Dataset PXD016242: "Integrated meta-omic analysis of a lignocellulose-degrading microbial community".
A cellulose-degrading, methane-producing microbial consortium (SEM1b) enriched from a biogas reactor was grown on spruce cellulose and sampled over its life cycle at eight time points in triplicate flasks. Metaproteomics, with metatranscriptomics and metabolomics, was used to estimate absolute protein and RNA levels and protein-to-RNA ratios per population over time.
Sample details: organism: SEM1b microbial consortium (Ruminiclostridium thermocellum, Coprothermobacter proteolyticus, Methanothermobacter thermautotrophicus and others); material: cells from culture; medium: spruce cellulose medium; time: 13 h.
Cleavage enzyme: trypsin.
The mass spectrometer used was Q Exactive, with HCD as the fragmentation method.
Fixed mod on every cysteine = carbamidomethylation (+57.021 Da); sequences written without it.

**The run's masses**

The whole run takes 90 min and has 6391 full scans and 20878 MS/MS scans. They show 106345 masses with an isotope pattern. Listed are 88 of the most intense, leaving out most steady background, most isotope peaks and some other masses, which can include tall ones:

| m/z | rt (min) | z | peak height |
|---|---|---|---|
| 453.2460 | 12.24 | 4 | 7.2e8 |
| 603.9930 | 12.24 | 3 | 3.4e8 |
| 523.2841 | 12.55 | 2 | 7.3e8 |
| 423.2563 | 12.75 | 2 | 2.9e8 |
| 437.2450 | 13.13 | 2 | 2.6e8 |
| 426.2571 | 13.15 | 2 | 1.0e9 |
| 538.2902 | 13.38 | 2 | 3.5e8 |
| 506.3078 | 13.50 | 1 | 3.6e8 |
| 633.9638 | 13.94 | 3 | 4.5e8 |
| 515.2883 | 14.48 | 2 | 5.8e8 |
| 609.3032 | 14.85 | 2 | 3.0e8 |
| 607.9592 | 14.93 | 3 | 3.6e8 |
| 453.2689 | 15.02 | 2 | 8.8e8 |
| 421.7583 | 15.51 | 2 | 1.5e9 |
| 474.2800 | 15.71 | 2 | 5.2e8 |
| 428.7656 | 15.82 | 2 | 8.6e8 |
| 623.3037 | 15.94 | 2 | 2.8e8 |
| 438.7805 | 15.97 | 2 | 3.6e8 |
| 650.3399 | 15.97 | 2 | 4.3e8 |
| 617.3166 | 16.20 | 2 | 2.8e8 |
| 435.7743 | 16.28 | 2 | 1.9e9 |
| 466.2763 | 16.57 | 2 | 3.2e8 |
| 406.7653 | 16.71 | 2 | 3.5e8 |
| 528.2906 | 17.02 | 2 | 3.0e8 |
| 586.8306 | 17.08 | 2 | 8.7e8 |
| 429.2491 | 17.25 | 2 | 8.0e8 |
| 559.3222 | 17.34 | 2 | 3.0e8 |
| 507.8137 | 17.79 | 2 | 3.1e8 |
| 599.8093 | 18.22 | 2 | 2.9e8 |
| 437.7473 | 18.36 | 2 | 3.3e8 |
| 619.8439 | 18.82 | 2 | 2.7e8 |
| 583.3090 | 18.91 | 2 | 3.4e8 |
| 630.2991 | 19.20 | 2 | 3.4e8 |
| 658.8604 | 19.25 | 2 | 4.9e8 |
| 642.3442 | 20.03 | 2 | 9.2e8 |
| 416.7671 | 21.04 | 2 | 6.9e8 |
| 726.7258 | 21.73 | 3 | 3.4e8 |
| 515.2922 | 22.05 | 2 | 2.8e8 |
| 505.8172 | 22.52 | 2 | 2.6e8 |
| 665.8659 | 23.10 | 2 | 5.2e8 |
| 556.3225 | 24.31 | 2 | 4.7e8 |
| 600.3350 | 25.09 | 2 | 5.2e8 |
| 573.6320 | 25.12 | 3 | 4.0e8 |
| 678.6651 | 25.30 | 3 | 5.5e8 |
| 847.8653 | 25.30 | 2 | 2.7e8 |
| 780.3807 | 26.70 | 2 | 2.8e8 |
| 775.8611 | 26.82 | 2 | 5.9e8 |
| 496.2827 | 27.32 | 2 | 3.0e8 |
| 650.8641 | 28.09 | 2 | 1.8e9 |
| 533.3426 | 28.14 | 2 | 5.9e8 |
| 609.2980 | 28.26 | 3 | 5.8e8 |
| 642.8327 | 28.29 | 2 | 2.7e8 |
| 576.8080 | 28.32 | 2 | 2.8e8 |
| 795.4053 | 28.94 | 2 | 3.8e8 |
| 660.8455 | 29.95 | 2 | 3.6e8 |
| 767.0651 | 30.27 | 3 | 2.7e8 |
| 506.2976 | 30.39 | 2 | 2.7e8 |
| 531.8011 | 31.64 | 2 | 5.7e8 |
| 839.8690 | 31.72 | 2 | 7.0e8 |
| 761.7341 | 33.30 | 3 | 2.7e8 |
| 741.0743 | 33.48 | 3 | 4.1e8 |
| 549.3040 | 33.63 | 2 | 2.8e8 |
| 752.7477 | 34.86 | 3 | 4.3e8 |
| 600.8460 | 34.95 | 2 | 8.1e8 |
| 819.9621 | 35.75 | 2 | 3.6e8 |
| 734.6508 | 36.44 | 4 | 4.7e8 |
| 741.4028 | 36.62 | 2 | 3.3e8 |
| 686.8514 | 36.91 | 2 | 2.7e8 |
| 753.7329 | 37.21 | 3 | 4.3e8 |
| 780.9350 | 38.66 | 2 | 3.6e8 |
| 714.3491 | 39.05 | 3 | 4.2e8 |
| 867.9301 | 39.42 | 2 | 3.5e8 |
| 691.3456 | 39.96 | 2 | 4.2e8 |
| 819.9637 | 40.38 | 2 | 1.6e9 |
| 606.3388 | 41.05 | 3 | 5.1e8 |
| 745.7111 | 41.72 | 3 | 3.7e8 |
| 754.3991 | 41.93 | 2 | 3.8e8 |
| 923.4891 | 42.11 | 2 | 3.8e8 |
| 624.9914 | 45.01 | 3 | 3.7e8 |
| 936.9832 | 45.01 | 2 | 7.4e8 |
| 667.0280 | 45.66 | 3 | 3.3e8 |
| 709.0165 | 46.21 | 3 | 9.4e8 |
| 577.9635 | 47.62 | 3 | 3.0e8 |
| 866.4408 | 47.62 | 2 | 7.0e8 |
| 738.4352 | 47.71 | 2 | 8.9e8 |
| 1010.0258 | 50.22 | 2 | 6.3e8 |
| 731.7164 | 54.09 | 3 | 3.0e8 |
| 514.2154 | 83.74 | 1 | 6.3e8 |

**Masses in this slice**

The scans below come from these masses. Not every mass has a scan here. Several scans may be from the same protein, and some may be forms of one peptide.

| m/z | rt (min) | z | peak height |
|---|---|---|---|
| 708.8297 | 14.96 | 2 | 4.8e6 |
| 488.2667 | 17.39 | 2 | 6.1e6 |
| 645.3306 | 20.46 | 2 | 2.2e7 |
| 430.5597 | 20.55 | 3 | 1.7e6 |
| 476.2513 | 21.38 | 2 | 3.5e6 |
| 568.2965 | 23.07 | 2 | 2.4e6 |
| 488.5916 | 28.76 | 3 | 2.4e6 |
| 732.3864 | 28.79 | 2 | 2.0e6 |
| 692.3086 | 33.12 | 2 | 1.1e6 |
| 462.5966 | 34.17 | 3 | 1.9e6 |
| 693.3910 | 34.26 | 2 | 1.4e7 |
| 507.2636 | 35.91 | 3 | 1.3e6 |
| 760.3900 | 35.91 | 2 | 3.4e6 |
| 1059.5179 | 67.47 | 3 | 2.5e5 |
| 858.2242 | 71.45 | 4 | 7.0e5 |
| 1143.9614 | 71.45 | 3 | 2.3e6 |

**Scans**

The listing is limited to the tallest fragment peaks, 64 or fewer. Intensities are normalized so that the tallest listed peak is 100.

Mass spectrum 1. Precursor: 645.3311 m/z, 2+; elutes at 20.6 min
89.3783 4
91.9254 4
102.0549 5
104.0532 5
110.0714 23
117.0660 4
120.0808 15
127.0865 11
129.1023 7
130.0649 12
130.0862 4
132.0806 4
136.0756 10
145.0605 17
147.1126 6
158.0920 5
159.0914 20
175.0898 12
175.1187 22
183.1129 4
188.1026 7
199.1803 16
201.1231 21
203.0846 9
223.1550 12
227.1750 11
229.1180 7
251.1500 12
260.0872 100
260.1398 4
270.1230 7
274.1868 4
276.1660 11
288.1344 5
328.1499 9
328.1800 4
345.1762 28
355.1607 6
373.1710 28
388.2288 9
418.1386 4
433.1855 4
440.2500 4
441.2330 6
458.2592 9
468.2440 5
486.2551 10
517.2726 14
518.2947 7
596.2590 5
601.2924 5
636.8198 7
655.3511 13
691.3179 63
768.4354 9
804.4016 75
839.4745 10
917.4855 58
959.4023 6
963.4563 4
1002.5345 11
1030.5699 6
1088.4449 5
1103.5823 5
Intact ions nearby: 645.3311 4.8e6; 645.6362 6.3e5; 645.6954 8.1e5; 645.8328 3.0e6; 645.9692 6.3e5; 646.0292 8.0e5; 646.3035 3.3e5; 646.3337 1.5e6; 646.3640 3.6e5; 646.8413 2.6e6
What each peak is: y1 175.1187, y2 276.1660, y4 518.2947, y5 655.3511, y5(2+) 328.1800, y6 768.4354, y7 839.4745, y8 1002.5345, y9 1103.5823, b2 288.1344, y1-NH3 158.0920, b2-H2O 270.1230, b3-H2O 433.1855, a2 260.1398, p-NH3(2+) 636.8198, immonium E 102.0549, immonium H 110.0714, immonium Y 136.0756, immonium W 159.0914
Putative IDs: {"WTYALHLETR": "90%"}

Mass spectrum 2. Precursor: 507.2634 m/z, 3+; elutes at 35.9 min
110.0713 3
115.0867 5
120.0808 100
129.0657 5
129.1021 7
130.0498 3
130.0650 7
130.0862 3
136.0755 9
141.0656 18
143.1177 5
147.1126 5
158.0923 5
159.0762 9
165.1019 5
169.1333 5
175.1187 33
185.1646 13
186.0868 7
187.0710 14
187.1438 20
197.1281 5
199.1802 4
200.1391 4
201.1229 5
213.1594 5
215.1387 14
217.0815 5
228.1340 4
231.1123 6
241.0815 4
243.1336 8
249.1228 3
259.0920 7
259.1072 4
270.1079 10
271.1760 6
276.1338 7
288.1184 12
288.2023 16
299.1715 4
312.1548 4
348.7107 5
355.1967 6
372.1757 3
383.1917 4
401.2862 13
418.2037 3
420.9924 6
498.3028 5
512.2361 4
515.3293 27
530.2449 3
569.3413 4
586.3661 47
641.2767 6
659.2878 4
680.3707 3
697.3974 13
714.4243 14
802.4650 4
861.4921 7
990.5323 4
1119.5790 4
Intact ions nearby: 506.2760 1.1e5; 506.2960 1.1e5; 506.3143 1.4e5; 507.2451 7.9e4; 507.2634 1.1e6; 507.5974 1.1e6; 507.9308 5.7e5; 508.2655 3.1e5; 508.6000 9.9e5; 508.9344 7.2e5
What each peak is: y1 175.1187, y2 288.2023, y3 401.2862, y4 515.3293, y5 586.3661, y6 714.4243, y7 861.4921, y8 990.5323, y9 1119.5790, b2 187.0710, b3 288.1184, b5 530.2449, b6 659.2878, y1-NH3 158.0923, y2-NH3 271.1760, y4-NH3 498.3028, y5-NH3 569.3413, y6-NH3 697.3974, b3-H2O 270.1079, b4-H2O 383.1917, b5-H2O 512.2361, b6-H2O 641.2767, a2 159.0762, int AN 186.0868, int TL-CO 187.1438, int TL-H2O 197.1281, int NL-CO 200.1391, int TL 215.1387, int DT 217.0815, int NL 228.1340, int EE-H2O 241.0815, int LE 243.1336, int EE 259.0920, int FQ 276.1338, int ANL 299.1715, int LEE 372.1757, immonium F 120.0808
Putative IDs: {"ADTLEEFQANLIR": "99%"}

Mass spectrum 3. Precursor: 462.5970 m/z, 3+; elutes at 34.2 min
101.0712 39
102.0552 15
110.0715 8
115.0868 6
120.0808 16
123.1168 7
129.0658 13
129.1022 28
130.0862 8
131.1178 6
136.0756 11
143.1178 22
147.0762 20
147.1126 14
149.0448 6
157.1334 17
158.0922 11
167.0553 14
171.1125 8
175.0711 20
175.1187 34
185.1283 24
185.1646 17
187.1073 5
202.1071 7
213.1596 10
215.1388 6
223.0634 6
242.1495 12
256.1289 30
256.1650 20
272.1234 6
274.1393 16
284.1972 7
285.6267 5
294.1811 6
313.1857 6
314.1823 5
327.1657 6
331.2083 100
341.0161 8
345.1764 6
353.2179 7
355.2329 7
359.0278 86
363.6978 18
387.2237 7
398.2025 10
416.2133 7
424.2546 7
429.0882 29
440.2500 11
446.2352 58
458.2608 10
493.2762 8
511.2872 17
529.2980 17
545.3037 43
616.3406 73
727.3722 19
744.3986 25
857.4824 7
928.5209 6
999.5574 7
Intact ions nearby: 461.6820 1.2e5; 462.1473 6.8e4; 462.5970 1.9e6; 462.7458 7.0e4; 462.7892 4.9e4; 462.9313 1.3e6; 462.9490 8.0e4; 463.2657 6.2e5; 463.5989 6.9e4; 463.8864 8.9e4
What each peak is: y1 175.1187, y3 331.2083, y4 446.2352, y5 545.3037, y6 616.3406, y7 744.3986, y8 857.4824, y9 928.5209, y10 999.5574, b2 175.0711, b3 274.1393, b4 387.2237, b5 458.2608, b6 529.2980, y1-NH3 158.0922, y3-NH3 314.1823, y7-NH3 727.3722, y7-H2O(2+) 363.6978, b3-H2O 256.1289, b5-H2O 440.2500, b6-H2O 511.2872, a2 147.0762, int AV-CO 143.1178, int IA-CO 157.1334, int AV 171.1125, int IA 185.1283, int VI-CO 185.1646, int SV 187.1073, int VI 213.1596, int LQ 242.1495, int IAA 256.1650, int VDG 272.1234, int VIA 284.1972, int ALQ 313.1857, int VIAA 355.2329, immonium Q 101.0712
Putative IDs: {"SSVIAALQAVDGVR": "99%"}

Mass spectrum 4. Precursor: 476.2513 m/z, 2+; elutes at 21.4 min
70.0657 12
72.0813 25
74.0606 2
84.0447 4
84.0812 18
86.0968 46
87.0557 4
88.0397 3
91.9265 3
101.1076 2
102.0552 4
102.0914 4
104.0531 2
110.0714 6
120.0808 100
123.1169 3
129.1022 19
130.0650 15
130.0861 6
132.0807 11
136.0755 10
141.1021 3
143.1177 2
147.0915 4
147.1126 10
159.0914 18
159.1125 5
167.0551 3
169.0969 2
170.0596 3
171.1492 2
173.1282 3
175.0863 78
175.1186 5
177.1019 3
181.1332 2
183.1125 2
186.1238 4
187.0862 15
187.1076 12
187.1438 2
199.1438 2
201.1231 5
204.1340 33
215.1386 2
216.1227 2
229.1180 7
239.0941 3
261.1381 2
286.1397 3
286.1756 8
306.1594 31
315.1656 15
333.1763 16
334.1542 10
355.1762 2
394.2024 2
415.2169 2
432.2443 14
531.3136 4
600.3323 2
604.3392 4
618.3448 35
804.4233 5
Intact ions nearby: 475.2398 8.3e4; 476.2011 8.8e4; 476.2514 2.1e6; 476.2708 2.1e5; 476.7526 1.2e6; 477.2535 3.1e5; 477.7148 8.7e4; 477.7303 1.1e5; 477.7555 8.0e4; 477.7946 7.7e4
What each peak is: y1 147.1126, y2 204.1340, y3 333.1763, y4 432.2443, y5 531.3136, y6 618.3448, y7 804.4233, b2 334.1542, y1-H2O 129.1022, y1-NH3 130.0861, y2-H2O 186.1238, y2-NH3 187.1076, y3-H2O 315.1656, y4-NH3 415.2169, y6-H2O 600.3323, y7-NH3(2+) 394.2024, a2 306.1594, int VV-CO 171.1492, int VV 199.1438, int VE-CO 201.1231, int VE 229.1180, int VEG 286.1397, int SVV 286.1756, immonium V 72.0813, immonium E-H2O 84.0447, immonium K-NH3 84.0812, immonium K 101.1076, immonium E 102.0552, immonium F 120.0808, immonium W 159.0914
Putative IDs: {"FWSVVEGK": "99%"}

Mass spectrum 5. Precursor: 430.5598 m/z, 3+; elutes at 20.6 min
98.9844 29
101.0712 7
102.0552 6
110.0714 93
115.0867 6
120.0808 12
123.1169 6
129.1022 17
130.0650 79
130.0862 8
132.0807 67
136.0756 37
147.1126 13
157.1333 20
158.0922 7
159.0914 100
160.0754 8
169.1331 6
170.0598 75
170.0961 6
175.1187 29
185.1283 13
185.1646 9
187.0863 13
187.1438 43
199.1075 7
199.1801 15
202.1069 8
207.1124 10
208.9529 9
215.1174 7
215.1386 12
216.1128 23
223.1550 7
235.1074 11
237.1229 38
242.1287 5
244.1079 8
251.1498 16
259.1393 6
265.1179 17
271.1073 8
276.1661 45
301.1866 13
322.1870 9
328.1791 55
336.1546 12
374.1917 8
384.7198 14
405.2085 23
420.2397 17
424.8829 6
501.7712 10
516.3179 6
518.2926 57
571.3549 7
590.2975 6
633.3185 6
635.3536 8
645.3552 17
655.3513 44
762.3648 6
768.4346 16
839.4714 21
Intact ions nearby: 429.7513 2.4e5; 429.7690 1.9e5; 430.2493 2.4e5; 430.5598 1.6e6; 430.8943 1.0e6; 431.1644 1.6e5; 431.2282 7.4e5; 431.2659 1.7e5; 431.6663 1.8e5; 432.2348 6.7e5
Same neutral mass as scan 1, at another charge and at about the same time. The peaks in common include that scan's y1, y2, y4, y5, y5(2+), y6 and y7.
What each peak is: y1 175.1187, y2 276.1661, y3 405.2085, y4 518.2926, y5 655.3513, y5(2+) 328.1791, y6 768.4346, y6(2+) 384.7198, y7 839.4714, y7(2+) 420.2397, y8(2+) 501.7712, y1-NH3 158.0922, y2-NH3 259.1393, p-NH3(3+) 424.8829, int AL-CO 157.1333, int AL 185.1283, int YA-CO 207.1124, int LH-CO 223.1550, int YA 235.1074, int TY-CO 237.1229, int LH 251.1498, int TY 265.1179, int ALH 322.1870, int TYA 336.1546, immonium E 102.0552, immonium H 110.0714, immonium Y 136.0756, immonium W 159.0914
Putative IDs: {"WTYALHLETR": "99%"}

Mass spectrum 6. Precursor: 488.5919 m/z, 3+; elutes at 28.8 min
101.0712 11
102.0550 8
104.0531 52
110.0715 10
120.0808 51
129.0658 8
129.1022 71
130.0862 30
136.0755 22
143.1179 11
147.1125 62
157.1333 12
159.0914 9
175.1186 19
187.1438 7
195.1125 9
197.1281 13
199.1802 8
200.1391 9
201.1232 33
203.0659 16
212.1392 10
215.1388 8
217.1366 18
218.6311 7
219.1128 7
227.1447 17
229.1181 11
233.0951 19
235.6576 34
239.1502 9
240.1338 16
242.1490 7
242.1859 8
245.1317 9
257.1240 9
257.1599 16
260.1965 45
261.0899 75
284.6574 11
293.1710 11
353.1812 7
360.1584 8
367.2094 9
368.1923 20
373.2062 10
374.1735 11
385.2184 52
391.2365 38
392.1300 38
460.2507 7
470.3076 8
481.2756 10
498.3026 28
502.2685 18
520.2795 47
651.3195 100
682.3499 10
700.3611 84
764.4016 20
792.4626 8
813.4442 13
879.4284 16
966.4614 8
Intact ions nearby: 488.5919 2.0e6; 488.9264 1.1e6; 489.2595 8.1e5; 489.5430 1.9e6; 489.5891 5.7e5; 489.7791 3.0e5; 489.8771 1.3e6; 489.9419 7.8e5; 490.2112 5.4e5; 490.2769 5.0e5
What each peak is: y1 147.1125, y2 260.1965, y3 391.2365, y4 520.2795, y5 651.3195, y6 764.4016, y7 879.4284, y8 966.4614, b2 257.1599, b3 385.2184, b4 498.3026, b5(2+) 293.1710, b6 700.3611, b7 813.4442, y1-H2O 129.1022, y1-NH3 130.0862, y2-H2O 242.1859, y4-H2O 502.2685, b2-H2O 239.1502, b2-NH3 240.1338, b2-H2O(2+) 120.0808, b3-H2O 367.2094, b3-NH3 368.1923, b4-NH3 481.2756, b5-NH3(2+) 284.6574, b6-H2O 682.3499, a4 470.3076, int IS 201.1232, int SD 203.0659, int IM-CO 217.1366, int DI 229.1181, int ME-CO 233.0951, int QI 242.1490, int IM 245.1317, int QQ 257.1240, int ME 261.0899, int DIM 360.1584, int IME 374.1735, int MEM 392.1300, immonium Q 101.0712, immonium E 102.0550, immonium M 104.0531
Putative IDs: {"KQQISDIMEMLK": "99%"}

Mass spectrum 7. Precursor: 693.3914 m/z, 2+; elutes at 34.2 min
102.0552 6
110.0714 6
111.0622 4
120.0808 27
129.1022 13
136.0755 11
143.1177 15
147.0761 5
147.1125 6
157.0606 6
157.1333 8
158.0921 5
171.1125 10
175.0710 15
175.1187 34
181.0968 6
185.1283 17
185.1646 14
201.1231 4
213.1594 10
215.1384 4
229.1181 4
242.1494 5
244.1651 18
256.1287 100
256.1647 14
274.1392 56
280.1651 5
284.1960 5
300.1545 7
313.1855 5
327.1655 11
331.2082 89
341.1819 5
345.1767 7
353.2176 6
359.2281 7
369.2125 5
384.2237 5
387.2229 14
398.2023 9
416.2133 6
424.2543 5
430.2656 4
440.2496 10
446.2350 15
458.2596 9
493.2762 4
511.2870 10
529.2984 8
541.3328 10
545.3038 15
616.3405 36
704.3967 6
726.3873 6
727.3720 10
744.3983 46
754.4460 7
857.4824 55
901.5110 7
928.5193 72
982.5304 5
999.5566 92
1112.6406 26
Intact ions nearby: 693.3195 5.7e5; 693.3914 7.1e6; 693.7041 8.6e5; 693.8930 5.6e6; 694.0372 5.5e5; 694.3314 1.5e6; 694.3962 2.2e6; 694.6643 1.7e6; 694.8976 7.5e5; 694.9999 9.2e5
Same neutral mass as scan 3, in a different charge state and at about the same time. Shared peaks include scan 3's y3, y4, y5, y6, y7, y8, y9 and y10.
What each peak is: y1 175.1187, y3 331.2082, y4 446.2350, y5 545.3038, y6 616.3405, y7 744.3983, y8 857.4824, y9 928.5193, y10 999.5566, y11 1112.6406, b2 175.0710, b3 274.1392, b4 387.2229, b5 458.2596, b6 529.2984, y1-NH3 158.0921, y7-H2O 726.3873, y7-NH3 727.3720, y10-NH3 982.5304, b2-H2O 157.0606, b3-H2O 256.1287, b4-H2O 369.2125, b5-H2O 440.2496, b6-H2O 511.2870, a2 147.0761, a4 359.2281, a5 430.2656, int AV-CO 143.1177, int IA-CO 157.1333, int AV 171.1125, int IA 185.1283, int VI-CO 185.1646, int VI 213.1594, int LQ 242.1494, int IAA 256.1647, int VIA 284.1960, int ALQ 313.1855, int AALQ 384.2237
Putative IDs: {"SSVIAALQAVDGVR": "99%"}

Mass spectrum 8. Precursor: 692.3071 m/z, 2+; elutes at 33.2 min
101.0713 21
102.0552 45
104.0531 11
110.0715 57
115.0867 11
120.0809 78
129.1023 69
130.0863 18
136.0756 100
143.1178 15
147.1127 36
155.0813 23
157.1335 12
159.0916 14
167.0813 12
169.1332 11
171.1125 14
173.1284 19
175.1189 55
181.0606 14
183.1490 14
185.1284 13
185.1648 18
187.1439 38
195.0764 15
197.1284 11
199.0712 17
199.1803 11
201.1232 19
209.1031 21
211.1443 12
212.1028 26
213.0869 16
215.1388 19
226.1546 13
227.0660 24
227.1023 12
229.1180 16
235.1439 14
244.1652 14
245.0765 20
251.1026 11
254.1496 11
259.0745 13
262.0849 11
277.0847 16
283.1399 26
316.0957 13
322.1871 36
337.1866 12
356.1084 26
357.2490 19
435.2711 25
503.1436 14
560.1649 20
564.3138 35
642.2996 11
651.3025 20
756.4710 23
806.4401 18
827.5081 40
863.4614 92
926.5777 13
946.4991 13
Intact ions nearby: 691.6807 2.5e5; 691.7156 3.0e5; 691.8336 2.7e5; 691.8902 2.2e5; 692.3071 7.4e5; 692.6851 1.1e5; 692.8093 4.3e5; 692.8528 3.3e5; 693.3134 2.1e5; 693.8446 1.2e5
What each peak is: y1 175.1189, y2 322.1871, y3 435.2711, y4 564.3138, y6 806.4401, y7 863.4614, b2 245.0765, y8-CH4SO 946.4991, b2-H2O 227.0660, b3-H2O 356.1084, b4-H2O 503.1436, b5-H2O 560.1649, a1 102.0552, immonium M 104.0531, immonium F 120.0809
Putative IDs: {"EDEM(ox)GLEEIFR": "99%"}

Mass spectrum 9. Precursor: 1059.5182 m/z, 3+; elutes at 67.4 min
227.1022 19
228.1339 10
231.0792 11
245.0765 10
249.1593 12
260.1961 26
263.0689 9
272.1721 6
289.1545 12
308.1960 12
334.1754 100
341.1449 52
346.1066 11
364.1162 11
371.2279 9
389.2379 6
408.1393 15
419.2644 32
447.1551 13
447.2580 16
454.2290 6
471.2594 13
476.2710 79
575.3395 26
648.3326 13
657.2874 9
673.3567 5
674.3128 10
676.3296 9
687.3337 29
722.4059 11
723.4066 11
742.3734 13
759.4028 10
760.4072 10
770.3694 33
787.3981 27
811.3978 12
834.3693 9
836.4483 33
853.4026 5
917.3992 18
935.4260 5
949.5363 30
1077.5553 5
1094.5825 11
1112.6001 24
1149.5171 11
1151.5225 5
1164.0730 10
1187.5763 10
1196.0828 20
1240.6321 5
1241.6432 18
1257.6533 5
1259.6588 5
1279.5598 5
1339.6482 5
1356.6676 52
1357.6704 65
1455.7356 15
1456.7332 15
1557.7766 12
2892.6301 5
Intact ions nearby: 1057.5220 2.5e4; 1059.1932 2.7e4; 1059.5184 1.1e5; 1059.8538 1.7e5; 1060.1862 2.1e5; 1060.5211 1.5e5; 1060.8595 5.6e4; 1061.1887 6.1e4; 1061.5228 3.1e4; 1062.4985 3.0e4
What each peak is: y2 260.1961, y3 389.2379, y4 476.2710, y5 575.3395, y6 722.4059, y7 836.4483, y8 949.5363, y9 1112.6001, y10 1241.6432, y11 1356.6676, y12 1455.7356, b3 334.1754, b4 447.2580, b6 673.3567, b7 787.3981, b10 1094.5825, b11 1257.6533, y3-H2O 371.2279, y11-NH3 1339.6482, b7-NH3 770.3694, b10-NH3 1077.5553, b11-NH3 1240.6321, a4 419.2644, a7 759.4028, int PE 227.1022, int LN 228.1339, int DE 245.0765, int DM(ox) 263.0689, int PPL 308.1960, int PEN 341.1449, int TDM(ox)-H2O 346.1066, int TDM(ox) 364.1162, int DEY 408.1393, int LPEN 454.2290, int PPLY 471.2594, int PENPPL 648.3326, int PPLYTD 687.3337, y11 isotope 1357.6704, y12 isotope 1456.7332
Putative IDs: {"IGYLPENPPLYTDM(ox)TVDEYLNFVSELK": "99%"}

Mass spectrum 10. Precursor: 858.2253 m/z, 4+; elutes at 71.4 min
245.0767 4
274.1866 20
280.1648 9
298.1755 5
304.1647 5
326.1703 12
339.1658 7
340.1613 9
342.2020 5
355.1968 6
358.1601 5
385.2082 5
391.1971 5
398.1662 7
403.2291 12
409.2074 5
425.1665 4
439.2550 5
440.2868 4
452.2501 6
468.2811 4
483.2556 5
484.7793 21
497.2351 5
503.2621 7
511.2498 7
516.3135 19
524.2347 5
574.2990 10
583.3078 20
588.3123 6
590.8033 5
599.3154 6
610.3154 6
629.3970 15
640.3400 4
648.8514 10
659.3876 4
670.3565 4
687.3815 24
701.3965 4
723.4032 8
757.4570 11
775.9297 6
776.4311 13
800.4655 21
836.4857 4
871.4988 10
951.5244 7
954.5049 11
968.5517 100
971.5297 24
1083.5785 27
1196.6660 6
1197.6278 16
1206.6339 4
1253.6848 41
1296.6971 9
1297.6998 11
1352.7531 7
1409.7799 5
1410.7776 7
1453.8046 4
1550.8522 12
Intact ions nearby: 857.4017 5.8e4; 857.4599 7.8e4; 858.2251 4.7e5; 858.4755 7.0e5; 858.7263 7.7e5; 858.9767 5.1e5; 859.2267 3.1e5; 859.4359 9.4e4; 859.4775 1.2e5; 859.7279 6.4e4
What each peak is: y2 274.1866, y3 403.2291, y4 516.3135, y5 629.3970, y6 757.4570, y7 871.4988, y8 968.5517, y8(2+) 484.7793, y9 1083.5785, y10 1196.6660, y11 1253.6848, y12 1352.7531, y13 1453.8046, y14 1550.8522, y14(2+) 775.9297, y17(2+) 954.5049, b3 304.1647, b5 503.2621, b6 574.2990, b7 687.3815, b8 800.4655, b10 971.5297, b12 1197.6278, b13 1296.6971, b14 1409.7799, y8-NH3 951.5244, b7-NH3 670.3565, a7 659.3876, int DE 245.0767, int PTV-H2O 280.1648, int PTV 298.1755, int PEV 326.1703, int PNQ 340.1613, int EVL 342.2020, int PTVG 355.1968, int LDE 358.1601, int VGLD 385.2082, int GNPE 398.1662, int PEVL 439.2550, int PTVGL 468.2811, int PTVGLD 583.3078, b13 isotope 1297.6998, b14 isotope 1410.7776
Putative IDs: {"VGFAQALIGNPEVLILDEPTVGLDPNQILEVR": "99%"}

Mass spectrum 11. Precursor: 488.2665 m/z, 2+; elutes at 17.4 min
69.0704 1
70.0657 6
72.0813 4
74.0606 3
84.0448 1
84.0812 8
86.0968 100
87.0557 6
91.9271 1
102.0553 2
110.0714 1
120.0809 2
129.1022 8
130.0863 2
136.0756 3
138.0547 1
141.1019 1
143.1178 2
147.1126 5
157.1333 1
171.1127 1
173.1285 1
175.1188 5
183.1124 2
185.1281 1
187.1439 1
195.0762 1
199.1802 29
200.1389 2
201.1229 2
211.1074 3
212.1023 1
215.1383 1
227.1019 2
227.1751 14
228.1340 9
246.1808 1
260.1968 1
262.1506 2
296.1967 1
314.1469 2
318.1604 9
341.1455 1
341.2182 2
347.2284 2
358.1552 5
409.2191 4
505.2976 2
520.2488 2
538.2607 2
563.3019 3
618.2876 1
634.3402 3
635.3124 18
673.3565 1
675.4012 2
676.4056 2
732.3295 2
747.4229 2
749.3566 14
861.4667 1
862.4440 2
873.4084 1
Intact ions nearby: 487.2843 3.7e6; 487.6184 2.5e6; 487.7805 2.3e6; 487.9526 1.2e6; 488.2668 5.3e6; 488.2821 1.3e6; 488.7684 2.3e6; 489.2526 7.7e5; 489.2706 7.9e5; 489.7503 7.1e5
What each peak is: y1 175.1188, y2 262.1506, y3 409.2191, y4 538.2607, y5 635.3124, y5(2+) 318.1604, y6 749.3566, y7 862.4440, b2 227.1751, b3 341.2182, y4-H2O 520.2488, y5-NH3 618.2876, y6-NH3 732.3295, a2 199.1802, int LN-CO 200.1389, int NP 212.1023, int PE 227.1019, int LN 228.1340, int NPE 341.1455, immonium P 70.0657, immonium E-H2O 84.0448, immonium L/I 86.0968, immonium N 87.0557, immonium E 102.0553, immonium F 120.0809
Putative IDs: {"LLNPEFSR": "99%"}

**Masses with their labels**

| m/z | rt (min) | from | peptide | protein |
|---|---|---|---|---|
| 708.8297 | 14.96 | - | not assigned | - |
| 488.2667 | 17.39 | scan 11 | LLNPEFSR | Phenylalanine and histidine ammonia-lyase (B5Y8Z0) |
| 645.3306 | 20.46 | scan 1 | WTYALHLETR | Phenylalanine and histidine ammonia-lyase (B5Y8Z0) |
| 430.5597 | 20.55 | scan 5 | WTYALHLETR | Phenylalanine and histidine ammonia-lyase (B5Y8Z0) |
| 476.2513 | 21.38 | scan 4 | FWSVVEGK | Phenylalanine and histidine ammonia-lyase (B5Y8Z0) |
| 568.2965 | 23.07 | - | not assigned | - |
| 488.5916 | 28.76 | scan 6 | KQQISDIMEMLK | ABC transporter related protein (A3DIX6) |
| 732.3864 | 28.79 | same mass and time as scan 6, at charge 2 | KQQISDIMEMLK | ABC transporter related protein (A3DIX6) |
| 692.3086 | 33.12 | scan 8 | EDEM(ox)GLEEIFR | ABC transporter related protein (A3DIX6) |
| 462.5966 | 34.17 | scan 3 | SSVIAALQAVDGVR | ABC transporter related protein (A3DIX6) |
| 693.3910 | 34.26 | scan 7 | SSVIAALQAVDGVR | ABC transporter related protein (A3DIX6) |
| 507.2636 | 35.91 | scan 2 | ADTLEEFQANLIR | Phenylalanine and histidine ammonia-lyase (B5Y8Z0) |
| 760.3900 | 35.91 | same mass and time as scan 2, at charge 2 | ADTLEEFQANLIR | Phenylalanine and histidine ammonia-lyase (B5Y8Z0) |
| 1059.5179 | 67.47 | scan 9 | IGYLPENPPLYTDM(ox)TVDEYLNFVSELK | ABC transporter related protein (A3DIX6) |
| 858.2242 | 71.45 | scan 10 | VGFAQALIGNPEVLILDEPTVGLDPNQILEVR | ABC transporter related protein (A3DIX6) |
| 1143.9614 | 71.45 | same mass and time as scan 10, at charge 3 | VGFAQALIGNPEVLILDEPTVGLDPNQILEVR | ABC transporter related protein (A3DIX6) |

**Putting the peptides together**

- Scans 1, 2, 4, 5 and 11: 4 peptides of Phenylalanine and histidine ammonia-lyase (COPRO5265_0906, B5Y8Z0, Coprothermobacter proteolyticus). These scans cover residues 12-19, 66-78, 209-218 and 343-350 of its 474 residues.
- Scans 3, 6, 7, 8, 9 and 10: 5 peptides of ABC transporter related protein (Cthe_2706, A3DIX6, Acetivibrio thermocellus). These scans cover residues 76-102, 110-121, 141-172, 237-250 and 295-305 of its 369 residues.